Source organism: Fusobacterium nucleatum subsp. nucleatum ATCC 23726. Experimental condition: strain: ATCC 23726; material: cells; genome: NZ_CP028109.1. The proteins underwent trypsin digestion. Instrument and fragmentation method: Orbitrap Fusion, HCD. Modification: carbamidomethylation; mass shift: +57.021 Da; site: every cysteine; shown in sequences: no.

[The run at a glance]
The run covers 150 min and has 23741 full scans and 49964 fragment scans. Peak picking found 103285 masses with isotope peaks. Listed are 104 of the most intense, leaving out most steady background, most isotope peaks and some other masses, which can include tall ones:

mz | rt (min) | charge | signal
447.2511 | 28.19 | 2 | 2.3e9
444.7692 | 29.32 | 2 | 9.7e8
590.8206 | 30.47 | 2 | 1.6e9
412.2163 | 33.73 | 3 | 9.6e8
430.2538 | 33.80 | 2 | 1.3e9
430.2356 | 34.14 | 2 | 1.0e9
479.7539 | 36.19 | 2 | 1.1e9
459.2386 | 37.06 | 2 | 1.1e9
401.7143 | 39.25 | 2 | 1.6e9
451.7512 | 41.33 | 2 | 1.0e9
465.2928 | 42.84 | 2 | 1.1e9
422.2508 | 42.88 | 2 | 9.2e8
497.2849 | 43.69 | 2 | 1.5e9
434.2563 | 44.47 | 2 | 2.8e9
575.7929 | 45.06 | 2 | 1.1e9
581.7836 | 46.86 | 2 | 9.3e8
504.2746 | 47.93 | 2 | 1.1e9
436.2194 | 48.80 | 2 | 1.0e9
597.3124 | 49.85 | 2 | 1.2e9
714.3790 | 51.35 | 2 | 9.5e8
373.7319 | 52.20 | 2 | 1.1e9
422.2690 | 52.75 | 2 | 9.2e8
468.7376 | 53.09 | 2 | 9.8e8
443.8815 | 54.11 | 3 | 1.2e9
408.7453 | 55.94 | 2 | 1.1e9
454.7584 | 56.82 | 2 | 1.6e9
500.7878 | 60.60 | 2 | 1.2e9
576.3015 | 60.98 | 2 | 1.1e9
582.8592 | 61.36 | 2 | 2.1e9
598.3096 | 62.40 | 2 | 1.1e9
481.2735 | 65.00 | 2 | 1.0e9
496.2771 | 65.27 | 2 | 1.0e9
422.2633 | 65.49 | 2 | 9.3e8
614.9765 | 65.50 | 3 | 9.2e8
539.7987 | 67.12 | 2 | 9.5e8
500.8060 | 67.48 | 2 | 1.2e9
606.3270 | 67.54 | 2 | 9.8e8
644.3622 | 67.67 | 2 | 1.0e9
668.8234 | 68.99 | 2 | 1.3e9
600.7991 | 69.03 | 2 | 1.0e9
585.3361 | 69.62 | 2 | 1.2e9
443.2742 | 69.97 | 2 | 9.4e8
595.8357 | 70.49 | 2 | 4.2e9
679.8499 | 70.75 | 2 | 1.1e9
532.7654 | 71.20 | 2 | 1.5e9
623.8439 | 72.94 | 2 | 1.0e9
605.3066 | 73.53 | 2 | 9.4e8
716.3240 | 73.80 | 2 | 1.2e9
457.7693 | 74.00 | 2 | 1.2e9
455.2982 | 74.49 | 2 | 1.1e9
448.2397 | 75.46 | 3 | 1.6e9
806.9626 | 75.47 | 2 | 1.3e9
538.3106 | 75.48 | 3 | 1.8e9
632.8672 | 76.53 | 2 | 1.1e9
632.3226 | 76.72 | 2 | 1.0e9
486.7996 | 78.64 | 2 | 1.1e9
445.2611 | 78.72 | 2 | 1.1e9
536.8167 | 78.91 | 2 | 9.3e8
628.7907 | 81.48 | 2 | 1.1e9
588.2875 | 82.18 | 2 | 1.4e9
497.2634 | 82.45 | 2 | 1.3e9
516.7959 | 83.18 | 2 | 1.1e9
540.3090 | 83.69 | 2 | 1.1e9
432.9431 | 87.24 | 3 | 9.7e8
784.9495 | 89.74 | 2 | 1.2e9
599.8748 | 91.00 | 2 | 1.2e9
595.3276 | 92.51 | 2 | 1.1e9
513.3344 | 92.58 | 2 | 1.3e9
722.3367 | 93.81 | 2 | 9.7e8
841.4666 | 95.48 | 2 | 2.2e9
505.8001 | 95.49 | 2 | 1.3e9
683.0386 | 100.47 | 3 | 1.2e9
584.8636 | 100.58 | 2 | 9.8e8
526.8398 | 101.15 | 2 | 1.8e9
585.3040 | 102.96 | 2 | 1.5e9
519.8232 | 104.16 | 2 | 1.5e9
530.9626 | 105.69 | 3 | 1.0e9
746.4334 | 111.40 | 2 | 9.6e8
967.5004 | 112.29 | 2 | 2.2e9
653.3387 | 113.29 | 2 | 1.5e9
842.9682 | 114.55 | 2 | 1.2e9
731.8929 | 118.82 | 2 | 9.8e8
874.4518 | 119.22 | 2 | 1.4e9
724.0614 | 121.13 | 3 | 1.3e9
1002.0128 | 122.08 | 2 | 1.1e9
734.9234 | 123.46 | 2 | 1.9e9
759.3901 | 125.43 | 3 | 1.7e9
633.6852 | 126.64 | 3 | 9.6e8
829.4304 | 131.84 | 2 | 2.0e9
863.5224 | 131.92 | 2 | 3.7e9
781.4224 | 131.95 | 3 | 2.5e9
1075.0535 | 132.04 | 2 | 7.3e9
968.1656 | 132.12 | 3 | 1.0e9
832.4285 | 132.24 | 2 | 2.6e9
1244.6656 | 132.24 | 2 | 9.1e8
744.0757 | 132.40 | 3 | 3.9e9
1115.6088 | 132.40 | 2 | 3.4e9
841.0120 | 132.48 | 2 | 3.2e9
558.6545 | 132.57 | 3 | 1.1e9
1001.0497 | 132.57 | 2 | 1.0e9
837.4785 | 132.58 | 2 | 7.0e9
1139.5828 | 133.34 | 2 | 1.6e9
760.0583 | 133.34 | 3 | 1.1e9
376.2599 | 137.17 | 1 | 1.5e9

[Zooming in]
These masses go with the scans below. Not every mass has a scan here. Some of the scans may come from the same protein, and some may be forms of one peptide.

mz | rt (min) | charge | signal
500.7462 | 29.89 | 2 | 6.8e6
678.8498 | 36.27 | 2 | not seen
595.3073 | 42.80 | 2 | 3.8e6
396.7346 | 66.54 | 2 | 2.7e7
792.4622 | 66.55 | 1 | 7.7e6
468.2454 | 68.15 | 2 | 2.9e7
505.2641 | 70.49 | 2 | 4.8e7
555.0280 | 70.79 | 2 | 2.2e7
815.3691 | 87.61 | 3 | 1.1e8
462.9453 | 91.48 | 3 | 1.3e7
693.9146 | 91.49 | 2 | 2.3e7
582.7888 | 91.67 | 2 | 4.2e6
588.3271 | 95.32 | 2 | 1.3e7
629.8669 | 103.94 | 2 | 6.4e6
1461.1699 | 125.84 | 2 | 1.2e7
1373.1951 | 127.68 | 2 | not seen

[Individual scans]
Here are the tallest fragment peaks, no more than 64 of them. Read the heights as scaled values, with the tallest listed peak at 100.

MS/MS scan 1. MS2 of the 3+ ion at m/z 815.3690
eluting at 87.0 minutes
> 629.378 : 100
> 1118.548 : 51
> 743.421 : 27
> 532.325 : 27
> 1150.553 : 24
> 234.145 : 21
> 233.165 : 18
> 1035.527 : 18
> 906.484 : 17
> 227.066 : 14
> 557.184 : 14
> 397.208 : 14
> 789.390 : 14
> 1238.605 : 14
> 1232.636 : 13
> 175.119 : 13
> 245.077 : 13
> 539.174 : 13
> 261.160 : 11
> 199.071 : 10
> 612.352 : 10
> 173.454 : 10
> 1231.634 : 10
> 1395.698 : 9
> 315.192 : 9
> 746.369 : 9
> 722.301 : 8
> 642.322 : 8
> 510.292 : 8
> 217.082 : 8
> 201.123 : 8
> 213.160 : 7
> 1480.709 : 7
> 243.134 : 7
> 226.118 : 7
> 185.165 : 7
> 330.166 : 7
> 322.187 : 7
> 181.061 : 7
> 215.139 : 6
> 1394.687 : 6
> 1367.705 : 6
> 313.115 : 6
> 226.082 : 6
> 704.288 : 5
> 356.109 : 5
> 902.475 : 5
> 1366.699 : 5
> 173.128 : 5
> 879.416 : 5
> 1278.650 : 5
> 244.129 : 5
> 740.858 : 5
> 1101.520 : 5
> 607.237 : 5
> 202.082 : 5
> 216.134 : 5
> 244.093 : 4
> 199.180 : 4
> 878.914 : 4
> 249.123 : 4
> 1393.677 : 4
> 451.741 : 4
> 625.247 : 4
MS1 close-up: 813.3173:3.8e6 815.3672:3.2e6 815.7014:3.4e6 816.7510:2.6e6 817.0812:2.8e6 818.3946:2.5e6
Peptide call: EDENSIEFSDKDEYNPPIFR (very high, 99%)
Identified fragments: y1 at 175.119; y2 at 322.187; y4 at 532.325; y5 at 629.378; y5++ at 315.192; y6 at 743.421; y7 at 906.484; y8 at 1035.527; y9 at 1150.553; y10 at 1278.650; y11 at 1393.677; y12 at 1480.709; y12++ at 740.858; y14++ at 878.914; b2 at 245.077; y5-NH3 at 612.352; b2-H2O at 227.066; b3-H2O at 356.109; b5-H2O at 557.184; a2 at 217.082; internal SI-CO at 173.128; internal SI at 201.123; internal NS at 202.082; internal IE-CO at 215.139; internal DK-CO at 216.134; internal EN-H2O at 226.082; internal IF-CO at 233.165; internal IE at 243.134; internal EN at 244.093; internal DK at 244.129; internal IF at 261.160; internal SIE at 330.166; y14++ iso1 at 879.416; y11 iso1 at 1394.687; y11 iso2 at 1395.698
Probably co-isolated: RQVEEFLTDIYSK/2 at m/z 814.42, with y2 at 234.145; y3 at 397.208; y4 at 510.292; b5 at 642.322; b6 at 789.390; b7 at 902.475; b9 at 1118.548; b10 at 1231.634

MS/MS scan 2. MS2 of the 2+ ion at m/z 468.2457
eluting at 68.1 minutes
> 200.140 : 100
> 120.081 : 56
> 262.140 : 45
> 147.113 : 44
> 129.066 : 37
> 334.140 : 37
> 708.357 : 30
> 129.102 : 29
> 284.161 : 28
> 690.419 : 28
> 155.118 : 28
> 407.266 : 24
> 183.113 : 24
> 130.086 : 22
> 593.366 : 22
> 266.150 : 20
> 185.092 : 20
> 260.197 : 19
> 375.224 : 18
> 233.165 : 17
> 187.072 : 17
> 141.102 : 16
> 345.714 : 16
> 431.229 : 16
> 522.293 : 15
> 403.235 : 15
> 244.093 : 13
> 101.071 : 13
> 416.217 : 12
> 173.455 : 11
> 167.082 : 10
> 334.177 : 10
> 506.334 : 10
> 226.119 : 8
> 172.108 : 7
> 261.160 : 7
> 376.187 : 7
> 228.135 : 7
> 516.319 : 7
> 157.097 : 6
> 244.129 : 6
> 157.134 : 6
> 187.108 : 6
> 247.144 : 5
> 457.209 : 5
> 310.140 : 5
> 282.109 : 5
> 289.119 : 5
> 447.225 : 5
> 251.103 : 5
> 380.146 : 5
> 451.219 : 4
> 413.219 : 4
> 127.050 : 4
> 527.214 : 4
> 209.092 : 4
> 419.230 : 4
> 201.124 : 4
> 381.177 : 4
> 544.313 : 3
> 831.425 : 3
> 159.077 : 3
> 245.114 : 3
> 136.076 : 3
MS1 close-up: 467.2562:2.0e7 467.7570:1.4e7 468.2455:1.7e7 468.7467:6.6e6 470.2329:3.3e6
Peptide call: NIGEFIDK (very high, 99%)
Identified fragments: y1 at 147.113; y2 at 262.140; y3 at 375.224; y4 at 522.293; y6 at 708.357; b2 at 228.135; y1-H2O at 129.102; y1-NH3 at 130.086; y2-H2O at 244.129; y2-NH3 at 245.114; a2 at 200.140; internal GEF at 334.140; internal FID at 376.187; internal IGEF at 447.225; imm F at 120.081
Probably co-isolated: AGDPSVFLK/2 at m/z 467.26, with b2 at 129.066; b3 at 244.093; y2 at 260.197; y3 at 407.266; y4 at 506.334; y5 at 593.366; y6 at 690.419

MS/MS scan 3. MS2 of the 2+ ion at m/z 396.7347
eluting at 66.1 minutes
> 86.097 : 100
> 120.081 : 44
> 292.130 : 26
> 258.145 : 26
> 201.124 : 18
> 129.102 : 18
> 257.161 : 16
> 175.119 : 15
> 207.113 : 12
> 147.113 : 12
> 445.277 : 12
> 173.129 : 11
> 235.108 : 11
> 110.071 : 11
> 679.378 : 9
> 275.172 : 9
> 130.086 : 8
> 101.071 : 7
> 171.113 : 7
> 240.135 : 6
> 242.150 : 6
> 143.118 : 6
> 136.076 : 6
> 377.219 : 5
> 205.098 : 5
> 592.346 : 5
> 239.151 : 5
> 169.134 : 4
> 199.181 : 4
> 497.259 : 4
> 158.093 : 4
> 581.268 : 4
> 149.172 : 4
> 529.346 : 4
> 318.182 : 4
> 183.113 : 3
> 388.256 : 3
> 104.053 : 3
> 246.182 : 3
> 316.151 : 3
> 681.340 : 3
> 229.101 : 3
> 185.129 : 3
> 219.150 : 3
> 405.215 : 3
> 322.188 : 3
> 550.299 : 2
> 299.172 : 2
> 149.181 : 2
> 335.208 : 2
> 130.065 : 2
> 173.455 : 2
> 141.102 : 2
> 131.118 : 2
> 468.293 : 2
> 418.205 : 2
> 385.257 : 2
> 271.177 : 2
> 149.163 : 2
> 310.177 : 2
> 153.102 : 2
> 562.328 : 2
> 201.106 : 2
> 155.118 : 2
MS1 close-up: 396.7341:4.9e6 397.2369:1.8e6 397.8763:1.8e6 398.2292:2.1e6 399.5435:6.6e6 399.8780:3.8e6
Peptide call: ISFGLQK (very high, 99%)
Identified fragments: y1 at 147.113; y2 at 275.172; y3 at 388.256; y4 at 445.277; y5 at 592.346; y6 at 679.378; b2 at 201.124; b4 at 405.215; y1-H2O at 129.102; y1-NH3 at 130.086; y2-H2O at 257.161; y2-NH3 at 258.145; b2-H2O at 183.113; a2 at 173.129; a4 at 377.219; internal GL-CO at 143.118; internal GL at 171.113; internal FG at 205.098; internal SF-CO at 207.113; internal SF at 235.108; internal LQ at 242.150; internal SFG at 292.130; internal GLQ at 299.172; internal FGL at 318.182; imm L/I at 86.097; imm Q at 101.071; imm F at 120.081

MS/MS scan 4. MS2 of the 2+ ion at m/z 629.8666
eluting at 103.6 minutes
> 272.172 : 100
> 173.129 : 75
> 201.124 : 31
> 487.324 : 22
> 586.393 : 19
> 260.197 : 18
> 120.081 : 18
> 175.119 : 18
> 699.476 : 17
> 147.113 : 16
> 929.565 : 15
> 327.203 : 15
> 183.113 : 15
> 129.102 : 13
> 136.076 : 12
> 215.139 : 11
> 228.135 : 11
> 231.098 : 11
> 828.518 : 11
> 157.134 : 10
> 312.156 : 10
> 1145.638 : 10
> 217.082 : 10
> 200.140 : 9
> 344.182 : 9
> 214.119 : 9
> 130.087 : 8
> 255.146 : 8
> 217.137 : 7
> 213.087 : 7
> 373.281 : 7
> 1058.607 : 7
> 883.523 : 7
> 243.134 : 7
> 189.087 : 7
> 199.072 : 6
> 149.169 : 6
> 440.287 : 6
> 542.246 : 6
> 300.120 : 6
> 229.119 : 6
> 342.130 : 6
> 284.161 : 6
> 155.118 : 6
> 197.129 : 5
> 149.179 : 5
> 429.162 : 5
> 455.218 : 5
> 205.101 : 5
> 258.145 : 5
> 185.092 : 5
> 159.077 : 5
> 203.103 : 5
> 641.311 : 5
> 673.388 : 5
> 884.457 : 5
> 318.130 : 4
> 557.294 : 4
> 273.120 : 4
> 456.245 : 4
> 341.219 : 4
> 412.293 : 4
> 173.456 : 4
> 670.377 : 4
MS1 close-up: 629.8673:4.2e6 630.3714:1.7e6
Peptide call: LSETELVNILK (very high, 99%)
Identified fragments: y1 at 147.113; y2 at 260.197; y3 at 373.281; y4 at 487.324; y5 at 586.393; y6 at 699.476; y7 at 828.518; y8 at 929.565; y9 at 1058.607; y10 at 1145.638; b2 at 201.124; y1-H2O at 129.102; y1-NH3 at 130.087; b2-H2O at 183.113; b3-H2O at 312.156; b5-H2O at 542.246; a2 at 173.129; internal SET-H2O at 300.120; internal SET at 318.130; internal LVN at 327.203; internal NIL at 341.219; internal TEL at 344.182; internal LVNI at 440.287; internal ELVN at 456.245

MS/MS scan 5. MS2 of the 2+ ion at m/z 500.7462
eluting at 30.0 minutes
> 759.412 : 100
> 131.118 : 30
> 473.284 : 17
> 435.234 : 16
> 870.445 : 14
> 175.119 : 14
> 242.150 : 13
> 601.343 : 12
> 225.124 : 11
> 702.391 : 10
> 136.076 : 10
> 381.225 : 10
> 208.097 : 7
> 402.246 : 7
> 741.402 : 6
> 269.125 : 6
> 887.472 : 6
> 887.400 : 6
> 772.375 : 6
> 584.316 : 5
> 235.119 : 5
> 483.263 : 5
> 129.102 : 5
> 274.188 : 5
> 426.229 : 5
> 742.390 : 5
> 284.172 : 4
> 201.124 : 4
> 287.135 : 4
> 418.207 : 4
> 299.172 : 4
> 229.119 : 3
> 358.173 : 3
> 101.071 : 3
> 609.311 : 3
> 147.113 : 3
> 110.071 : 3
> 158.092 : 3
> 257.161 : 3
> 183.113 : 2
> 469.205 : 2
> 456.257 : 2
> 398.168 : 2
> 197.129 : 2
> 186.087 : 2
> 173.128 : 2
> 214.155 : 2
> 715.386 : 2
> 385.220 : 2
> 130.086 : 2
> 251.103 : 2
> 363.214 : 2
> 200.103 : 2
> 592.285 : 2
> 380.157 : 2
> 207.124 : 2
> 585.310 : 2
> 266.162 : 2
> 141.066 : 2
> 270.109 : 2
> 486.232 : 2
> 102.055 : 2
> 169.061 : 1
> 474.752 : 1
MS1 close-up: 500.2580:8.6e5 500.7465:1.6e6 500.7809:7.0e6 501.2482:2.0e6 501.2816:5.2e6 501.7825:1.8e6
Peptide call: IDYNNPHK (high, 90%)
Identified fragments: y1 at 147.113; y2 at 284.172; y3 at 381.225; y5 at 609.311; y6 at 772.375; y7 at 887.400; b2 at 229.119; y1-H2O at 129.102; y1-NH3 at 130.086; y2-H2O at 266.162; y3-H2O at 363.214; y5-NH3 at 592.285; a2 at 201.124; imm H at 110.071; imm Y at 136.076
Probably co-isolated: LQGTQAQVR/2 at m/z 500.78, with y1 at 175.119; b2 at 242.150; y2 at 274.188; b3 at 299.172; y3 at 402.246; y4 at 473.284; y5 at 601.343; y6 at 702.391; y7 at 759.412; y8 at 887.472

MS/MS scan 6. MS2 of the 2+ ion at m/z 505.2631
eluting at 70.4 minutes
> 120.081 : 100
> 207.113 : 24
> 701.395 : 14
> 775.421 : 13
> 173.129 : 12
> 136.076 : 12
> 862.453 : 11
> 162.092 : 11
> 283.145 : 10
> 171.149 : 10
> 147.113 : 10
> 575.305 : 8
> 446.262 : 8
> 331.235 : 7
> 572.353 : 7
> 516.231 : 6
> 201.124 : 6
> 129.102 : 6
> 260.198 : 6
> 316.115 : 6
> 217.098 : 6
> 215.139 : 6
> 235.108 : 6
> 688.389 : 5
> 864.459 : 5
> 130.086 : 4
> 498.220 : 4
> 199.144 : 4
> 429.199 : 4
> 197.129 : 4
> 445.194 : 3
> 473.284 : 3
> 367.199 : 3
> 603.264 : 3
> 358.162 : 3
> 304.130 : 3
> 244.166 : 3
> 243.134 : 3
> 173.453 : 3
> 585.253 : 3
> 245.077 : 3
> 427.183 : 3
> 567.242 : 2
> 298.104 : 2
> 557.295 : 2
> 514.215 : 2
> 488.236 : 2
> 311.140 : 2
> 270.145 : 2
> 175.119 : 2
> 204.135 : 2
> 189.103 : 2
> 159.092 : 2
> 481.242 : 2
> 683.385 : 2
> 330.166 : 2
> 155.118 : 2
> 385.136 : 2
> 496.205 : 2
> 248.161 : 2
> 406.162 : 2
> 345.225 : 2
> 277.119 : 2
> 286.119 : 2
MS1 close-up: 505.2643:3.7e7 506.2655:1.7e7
Peptide call: FSSLEDAIK (very high, 99%)
Identified fragments: y1 at 147.113; y2 at 260.198; y3 at 331.235; y4 at 446.262; y5 at 575.305; y6 at 688.389; y7 at 775.421; y8 at 862.453; b2 at 235.108; y1-H2O at 129.102; y1-NH3 at 130.086; y5-H2O at 557.295; b2-H2O at 217.098; b3-H2O at 304.130; a2 at 207.113; internal SL-CO at 173.129; internal SL at 201.124; internal LE-CO at 215.139; internal LE at 243.134; internal ED at 245.077; internal EDA-H2O at 298.104; internal EDA at 316.115; internal SLE at 330.166; internal LED at 358.162; internal LEDA at 429.199; internal SLED at 445.194; imm F at 120.081

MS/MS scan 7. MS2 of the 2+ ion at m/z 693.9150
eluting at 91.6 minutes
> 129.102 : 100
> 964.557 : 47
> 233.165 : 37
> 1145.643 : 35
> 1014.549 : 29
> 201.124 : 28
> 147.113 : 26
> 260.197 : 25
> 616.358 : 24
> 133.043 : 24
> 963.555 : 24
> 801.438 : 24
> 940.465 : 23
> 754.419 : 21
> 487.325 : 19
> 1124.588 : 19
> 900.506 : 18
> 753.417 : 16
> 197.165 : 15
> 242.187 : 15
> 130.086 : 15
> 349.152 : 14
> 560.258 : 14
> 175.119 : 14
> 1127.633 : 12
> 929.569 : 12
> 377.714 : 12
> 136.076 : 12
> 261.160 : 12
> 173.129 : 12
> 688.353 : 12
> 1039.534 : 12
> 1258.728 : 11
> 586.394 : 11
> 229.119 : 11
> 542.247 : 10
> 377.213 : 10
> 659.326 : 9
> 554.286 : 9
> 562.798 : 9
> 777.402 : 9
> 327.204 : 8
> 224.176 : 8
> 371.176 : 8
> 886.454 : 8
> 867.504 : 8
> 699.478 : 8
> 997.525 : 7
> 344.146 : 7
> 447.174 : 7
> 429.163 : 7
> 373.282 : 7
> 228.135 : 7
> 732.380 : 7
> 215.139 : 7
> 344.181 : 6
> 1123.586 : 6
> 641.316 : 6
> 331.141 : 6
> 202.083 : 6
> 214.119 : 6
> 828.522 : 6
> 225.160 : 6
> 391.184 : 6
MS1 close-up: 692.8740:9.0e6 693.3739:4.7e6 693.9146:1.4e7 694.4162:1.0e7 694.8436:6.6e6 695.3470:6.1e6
Relative to scan 4, this peptide measures about 128.10 Da heavier. The peaks in common include that scan's y2, y3, y4, y5, y6, y7, y8 and y10.
Peptide call: KLSETELVNILK (very high, 99%)
Identified fragments: y1 at 147.113; y2 at 260.197; y3 at 373.282; y4 at 487.325; y5 at 586.394; y6 at 699.478; y7 at 828.522; y8 at 929.569; y10 at 1145.643; y11 at 1258.728; b2 at 242.187; b6 at 688.353; b7 at 801.438; b8 at 900.506; b9 at 1014.549; b10 at 1127.633; y1-H2O at 129.102; y1-NH3 at 130.086; b2-H2O at 224.176; b2-NH3 at 225.160; b9-NH3 at 997.525; internal LVN at 327.204; internal TEL at 344.181; internal SETE at 447.174
Probably co-isolated: FICPLHGVVWR/2 at m/z 692.37, with y1 at 175.119; b2 at 261.160; y5 at 616.358; y6 at 753.417; y8 at 963.555; y9 at 1123.586

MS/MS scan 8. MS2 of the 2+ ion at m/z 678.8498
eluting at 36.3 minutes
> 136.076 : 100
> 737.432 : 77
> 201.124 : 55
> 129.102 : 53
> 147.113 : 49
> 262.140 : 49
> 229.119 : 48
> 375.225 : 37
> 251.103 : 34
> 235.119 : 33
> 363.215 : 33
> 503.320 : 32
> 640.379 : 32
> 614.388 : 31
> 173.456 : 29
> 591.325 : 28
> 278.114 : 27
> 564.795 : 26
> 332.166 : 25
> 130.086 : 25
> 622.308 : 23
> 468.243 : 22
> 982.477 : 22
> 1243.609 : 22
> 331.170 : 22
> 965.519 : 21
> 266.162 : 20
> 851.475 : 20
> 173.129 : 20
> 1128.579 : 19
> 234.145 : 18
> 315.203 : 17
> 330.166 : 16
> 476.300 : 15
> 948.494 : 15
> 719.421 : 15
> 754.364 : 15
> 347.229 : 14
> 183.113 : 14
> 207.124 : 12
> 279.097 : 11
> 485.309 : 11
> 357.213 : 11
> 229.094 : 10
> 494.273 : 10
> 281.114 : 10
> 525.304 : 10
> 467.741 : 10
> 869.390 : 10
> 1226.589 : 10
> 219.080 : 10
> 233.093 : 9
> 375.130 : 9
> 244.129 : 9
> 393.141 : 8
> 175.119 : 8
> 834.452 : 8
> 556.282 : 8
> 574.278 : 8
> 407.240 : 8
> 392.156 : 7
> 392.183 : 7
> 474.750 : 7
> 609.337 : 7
Against scan 5, the neutral mass is about 356.21 Da heavier. Recurring here: that scan's b2 and y1. Shifted by that mass: scan 5's y2 to 640.379 (y5 here), y3 to 737.432 (y6 here), y5 to 965.519 (y8 here), y6 to 1128.579 (y9 here), y7 to 1243.609 (y10 here).
Peptide call: IDYNNPHKLDK (very high, 99%)
Identified fragments: y1 at 147.113; y2 at 262.140; y3 at 375.225; y4 at 503.320; y5 at 640.379; y6 at 737.432; y7 at 851.475; y8 at 965.519; y9 at 1128.579; y9++ at 564.795; y10 at 1243.609; y10++ at 622.308; b2 at 229.119; b3 at 392.183; b8 at 982.477; y1-H2O at 129.102; y1-NH3 at 130.086; y2-H2O at 244.129; y3-H2O at 357.213; y4-H2O at 485.309; y6-H2O at 719.421; y7-NH3 at 834.452; y8-NH3 at 948.494; y8-NH3++ at 474.750; y9-NH3++ at 556.282; y10-NH3 at 1226.589; a2 at 201.124; internal PH-CO at 207.124; internal NN at 229.094; internal PH at 235.119; internal DY-CO at 251.103; internal HK at 266.162; internal YN at 278.114; internal DY at 279.097; internal PHK at 363.215; internal YNN at 392.156; internal DYN at 393.141; internal PHKL at 476.300; internal HKLD at 494.273; internal PHKLD at 591.325; imm Y at 136.076

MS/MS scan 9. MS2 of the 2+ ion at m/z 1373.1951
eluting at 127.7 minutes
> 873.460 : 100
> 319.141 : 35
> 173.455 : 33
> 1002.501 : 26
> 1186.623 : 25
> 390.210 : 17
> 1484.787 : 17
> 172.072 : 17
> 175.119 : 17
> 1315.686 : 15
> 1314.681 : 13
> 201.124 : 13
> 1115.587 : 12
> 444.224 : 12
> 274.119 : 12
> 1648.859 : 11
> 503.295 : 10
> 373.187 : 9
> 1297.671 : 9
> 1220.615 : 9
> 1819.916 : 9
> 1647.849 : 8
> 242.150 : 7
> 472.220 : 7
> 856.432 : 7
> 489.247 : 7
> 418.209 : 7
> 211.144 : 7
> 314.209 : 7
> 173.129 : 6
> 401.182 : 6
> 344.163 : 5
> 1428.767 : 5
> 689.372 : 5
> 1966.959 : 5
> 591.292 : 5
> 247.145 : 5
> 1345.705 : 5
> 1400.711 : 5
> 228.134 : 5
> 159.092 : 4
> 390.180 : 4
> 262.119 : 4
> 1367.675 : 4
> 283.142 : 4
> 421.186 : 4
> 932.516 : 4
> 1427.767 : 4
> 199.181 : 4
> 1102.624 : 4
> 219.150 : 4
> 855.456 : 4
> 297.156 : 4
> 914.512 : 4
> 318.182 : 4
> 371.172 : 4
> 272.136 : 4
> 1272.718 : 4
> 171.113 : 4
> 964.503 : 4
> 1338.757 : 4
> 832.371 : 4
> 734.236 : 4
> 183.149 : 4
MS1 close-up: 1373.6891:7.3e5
Peptide call: unknown

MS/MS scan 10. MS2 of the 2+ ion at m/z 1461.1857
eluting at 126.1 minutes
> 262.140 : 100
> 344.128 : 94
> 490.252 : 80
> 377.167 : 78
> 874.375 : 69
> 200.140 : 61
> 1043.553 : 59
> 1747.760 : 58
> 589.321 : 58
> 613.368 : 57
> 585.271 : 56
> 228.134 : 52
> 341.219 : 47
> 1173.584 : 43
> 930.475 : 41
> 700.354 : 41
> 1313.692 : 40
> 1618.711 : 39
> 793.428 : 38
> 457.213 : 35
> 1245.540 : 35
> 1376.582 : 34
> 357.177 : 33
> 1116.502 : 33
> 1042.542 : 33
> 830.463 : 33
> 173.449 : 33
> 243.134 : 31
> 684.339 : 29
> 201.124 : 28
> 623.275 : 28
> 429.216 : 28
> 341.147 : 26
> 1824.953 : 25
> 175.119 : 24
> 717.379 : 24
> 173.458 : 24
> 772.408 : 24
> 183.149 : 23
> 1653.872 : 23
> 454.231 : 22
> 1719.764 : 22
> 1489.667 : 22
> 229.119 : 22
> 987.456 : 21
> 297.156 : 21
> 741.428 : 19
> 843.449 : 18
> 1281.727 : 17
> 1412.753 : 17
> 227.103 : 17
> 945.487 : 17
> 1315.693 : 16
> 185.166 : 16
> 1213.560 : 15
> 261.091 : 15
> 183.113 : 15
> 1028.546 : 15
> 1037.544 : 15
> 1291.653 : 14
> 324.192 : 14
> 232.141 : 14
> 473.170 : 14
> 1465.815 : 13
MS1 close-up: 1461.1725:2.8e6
Peptide call: none found
A peptide near this m/z would explain some peaks: MENLRDDIEEMIEEPMDIQVIDDK/2 at m/z 1460.67, with b2 at 261.091; y2 at 262.140; y3 at 377.167; y4 at 490.252; y5 at 589.321; y6 at 717.379; y7 at 830.463; b7 at 874.375; y8 at 945.487; b8 at 987.456; b9 at 1116.502; y10 at 1173.584; b10 at 1245.540; b11 at 1376.582; b12 at 1489.667; b13 at 1618.711; b14 at 1747.760

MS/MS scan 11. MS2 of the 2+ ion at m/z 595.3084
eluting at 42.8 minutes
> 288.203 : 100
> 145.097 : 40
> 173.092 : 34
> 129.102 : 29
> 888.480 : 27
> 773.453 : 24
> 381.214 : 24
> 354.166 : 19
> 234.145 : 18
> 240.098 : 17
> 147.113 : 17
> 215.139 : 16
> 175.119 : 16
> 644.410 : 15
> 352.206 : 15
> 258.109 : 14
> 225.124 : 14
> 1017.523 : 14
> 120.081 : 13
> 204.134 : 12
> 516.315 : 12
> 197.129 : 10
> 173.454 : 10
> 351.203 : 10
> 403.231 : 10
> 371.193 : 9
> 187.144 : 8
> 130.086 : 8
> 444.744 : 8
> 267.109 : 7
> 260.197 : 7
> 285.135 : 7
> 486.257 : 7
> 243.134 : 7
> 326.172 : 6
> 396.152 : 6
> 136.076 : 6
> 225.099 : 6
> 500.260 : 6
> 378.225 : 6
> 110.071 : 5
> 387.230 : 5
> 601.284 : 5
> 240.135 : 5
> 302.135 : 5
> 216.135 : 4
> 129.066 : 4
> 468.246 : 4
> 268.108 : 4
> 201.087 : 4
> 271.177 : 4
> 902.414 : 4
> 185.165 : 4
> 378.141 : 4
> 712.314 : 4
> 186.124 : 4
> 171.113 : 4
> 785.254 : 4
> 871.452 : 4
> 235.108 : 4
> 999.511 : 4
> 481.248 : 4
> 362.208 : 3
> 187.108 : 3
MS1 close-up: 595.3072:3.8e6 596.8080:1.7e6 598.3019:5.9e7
Peptide call: EATEDTLAAIR (low, 40%)
Identified fragments: y1 at 175.119; y2 at 288.203; y6 at 644.410; y8 at 888.480; y8++ at 444.744; b2 at 201.087; b3 at 302.135; b9 at 902.414; y2-NH3 at 271.177; y8-NH3 at 871.452; y9-H2O++ at 486.257; a2 at 173.092

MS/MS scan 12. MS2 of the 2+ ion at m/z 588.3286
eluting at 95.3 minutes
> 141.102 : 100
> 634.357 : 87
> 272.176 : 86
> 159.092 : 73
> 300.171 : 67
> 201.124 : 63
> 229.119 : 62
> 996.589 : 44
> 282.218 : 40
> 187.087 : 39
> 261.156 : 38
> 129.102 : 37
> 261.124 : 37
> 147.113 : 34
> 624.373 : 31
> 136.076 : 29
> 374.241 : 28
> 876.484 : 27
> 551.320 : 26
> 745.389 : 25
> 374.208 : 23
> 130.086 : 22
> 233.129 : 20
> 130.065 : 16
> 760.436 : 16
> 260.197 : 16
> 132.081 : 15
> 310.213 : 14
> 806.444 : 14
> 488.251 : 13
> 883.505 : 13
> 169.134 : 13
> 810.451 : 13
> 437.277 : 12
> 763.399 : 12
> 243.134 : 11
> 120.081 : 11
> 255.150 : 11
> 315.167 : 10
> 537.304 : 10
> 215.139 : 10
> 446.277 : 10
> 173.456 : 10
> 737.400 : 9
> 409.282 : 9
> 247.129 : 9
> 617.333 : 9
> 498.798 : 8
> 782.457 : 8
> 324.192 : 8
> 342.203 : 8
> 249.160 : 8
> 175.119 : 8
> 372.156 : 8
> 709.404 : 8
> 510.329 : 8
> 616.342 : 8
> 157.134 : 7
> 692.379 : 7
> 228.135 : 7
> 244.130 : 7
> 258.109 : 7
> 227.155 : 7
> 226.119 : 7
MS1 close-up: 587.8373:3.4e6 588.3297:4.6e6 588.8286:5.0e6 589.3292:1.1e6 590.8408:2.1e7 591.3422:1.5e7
Peptide call: LWIEPYLNK (very high, 99%)
Identified fragments: y1 at 147.113; y2 at 261.156; y3 at 374.241; y4 at 537.304; y5 at 634.357; y6 at 763.399; y7 at 876.484; b2 at 300.171; y1-H2O at 129.102; y1-NH3 at 130.086; y2-NH3 at 244.130; y5-NH3 at 617.333; y6-H2O at 745.389; a2 at 272.176; internal PYL at 374.208; internal PYLN at 488.251; imm Y at 136.076; imm W at 159.092

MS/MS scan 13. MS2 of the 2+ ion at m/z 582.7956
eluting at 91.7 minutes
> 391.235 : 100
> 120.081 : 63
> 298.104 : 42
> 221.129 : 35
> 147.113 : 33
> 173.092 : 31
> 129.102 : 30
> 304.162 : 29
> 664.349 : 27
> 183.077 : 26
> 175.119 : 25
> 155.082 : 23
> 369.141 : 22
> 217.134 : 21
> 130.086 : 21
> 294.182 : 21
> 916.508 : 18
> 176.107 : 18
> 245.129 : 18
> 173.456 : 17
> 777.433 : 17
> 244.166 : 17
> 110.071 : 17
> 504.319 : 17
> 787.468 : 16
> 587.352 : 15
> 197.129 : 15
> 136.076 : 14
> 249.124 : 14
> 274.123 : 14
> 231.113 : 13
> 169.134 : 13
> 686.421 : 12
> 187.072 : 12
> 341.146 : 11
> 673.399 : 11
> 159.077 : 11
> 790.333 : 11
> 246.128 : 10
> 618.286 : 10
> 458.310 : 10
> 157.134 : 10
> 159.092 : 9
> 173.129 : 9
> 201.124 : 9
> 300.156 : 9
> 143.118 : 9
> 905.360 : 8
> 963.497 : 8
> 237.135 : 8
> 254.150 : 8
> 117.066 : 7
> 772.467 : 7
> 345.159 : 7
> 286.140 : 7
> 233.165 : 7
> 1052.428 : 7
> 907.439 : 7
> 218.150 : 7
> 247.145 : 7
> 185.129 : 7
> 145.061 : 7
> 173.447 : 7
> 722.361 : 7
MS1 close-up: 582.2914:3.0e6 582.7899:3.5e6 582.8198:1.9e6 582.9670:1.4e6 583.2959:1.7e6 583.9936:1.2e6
Peptide call: EADALCLPFK picked at isotope +1 (very high, 99%)
Identified fragments: y1 at 147.113; y2 at 294.182; y3 at 391.235; y4 at 504.319; y5 at 664.349; y6 at 777.433; y8 at 963.497; y1-H2O at 129.102; y1-NH3 at 130.086; b2-H2O at 183.077; b3-H2O at 298.104; b4-H2O at 369.141; a2 at 173.092; internal DAL at 300.156; internal ALC at 345.159; imm F at 120.081

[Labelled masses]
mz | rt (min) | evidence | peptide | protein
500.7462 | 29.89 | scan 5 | IDYNNPHK | Lipoprotein (D5RAZ9)
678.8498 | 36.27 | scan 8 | IDYNNPHKLDK | Lipoprotein (D5RAZ9)
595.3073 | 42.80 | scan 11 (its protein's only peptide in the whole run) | EATEDTLAAIR (only a guess) | Hemolysin (D5RF24), if the peptide is right (rests on one peptide)
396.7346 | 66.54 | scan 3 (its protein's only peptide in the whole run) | ISFGLQK | ubiE (rests on one peptide)
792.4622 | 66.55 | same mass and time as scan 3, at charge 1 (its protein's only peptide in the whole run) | ISFGLQK | ubiE (rests on one peptide)
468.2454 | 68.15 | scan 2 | NIGEFIDK | Lipoprotein (D5RAZ9)
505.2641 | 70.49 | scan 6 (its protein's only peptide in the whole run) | FSSLEDAIK | ruvA (rests on one peptide)
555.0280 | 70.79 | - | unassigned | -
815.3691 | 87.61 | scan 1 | EDENSIEFSDKDEYNPPIFR | Lipoprotein (D5RAZ9)
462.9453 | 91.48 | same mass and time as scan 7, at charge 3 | KLSETELVNILK | Lipoprotein (D5RAZ9)
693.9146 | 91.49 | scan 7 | KLSETELVNILK | Lipoprotein (D5RAZ9)
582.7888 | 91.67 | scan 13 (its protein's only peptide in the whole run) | EADALCLPFK picked at isotope +1 | ubiE (rests on one peptide)
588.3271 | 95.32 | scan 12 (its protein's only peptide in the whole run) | LWIEPYLNK | Uncharacterized protein (D5RC92) (rests on one peptide)
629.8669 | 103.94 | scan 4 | LSETELVNILK | Lipoprotein (D5RAZ9)
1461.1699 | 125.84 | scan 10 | unassigned | -
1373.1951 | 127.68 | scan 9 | unassigned | -

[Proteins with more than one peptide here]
- Scans 1, 2, 4, 5, 7 and 8: 6 peptides of Lipoprotein (HMPREF0397_0384, D5RAZ9). These scans cover residues 24-31, 43-62, 72-82 and 139-150 of its 158 residues.
- Scans 3 and 13: 2 peptides of Demethylmenaquinone methyltransferase (ubiE, D5REM1). These scans cover residues 28-34 and 103-112 of its 231 residues.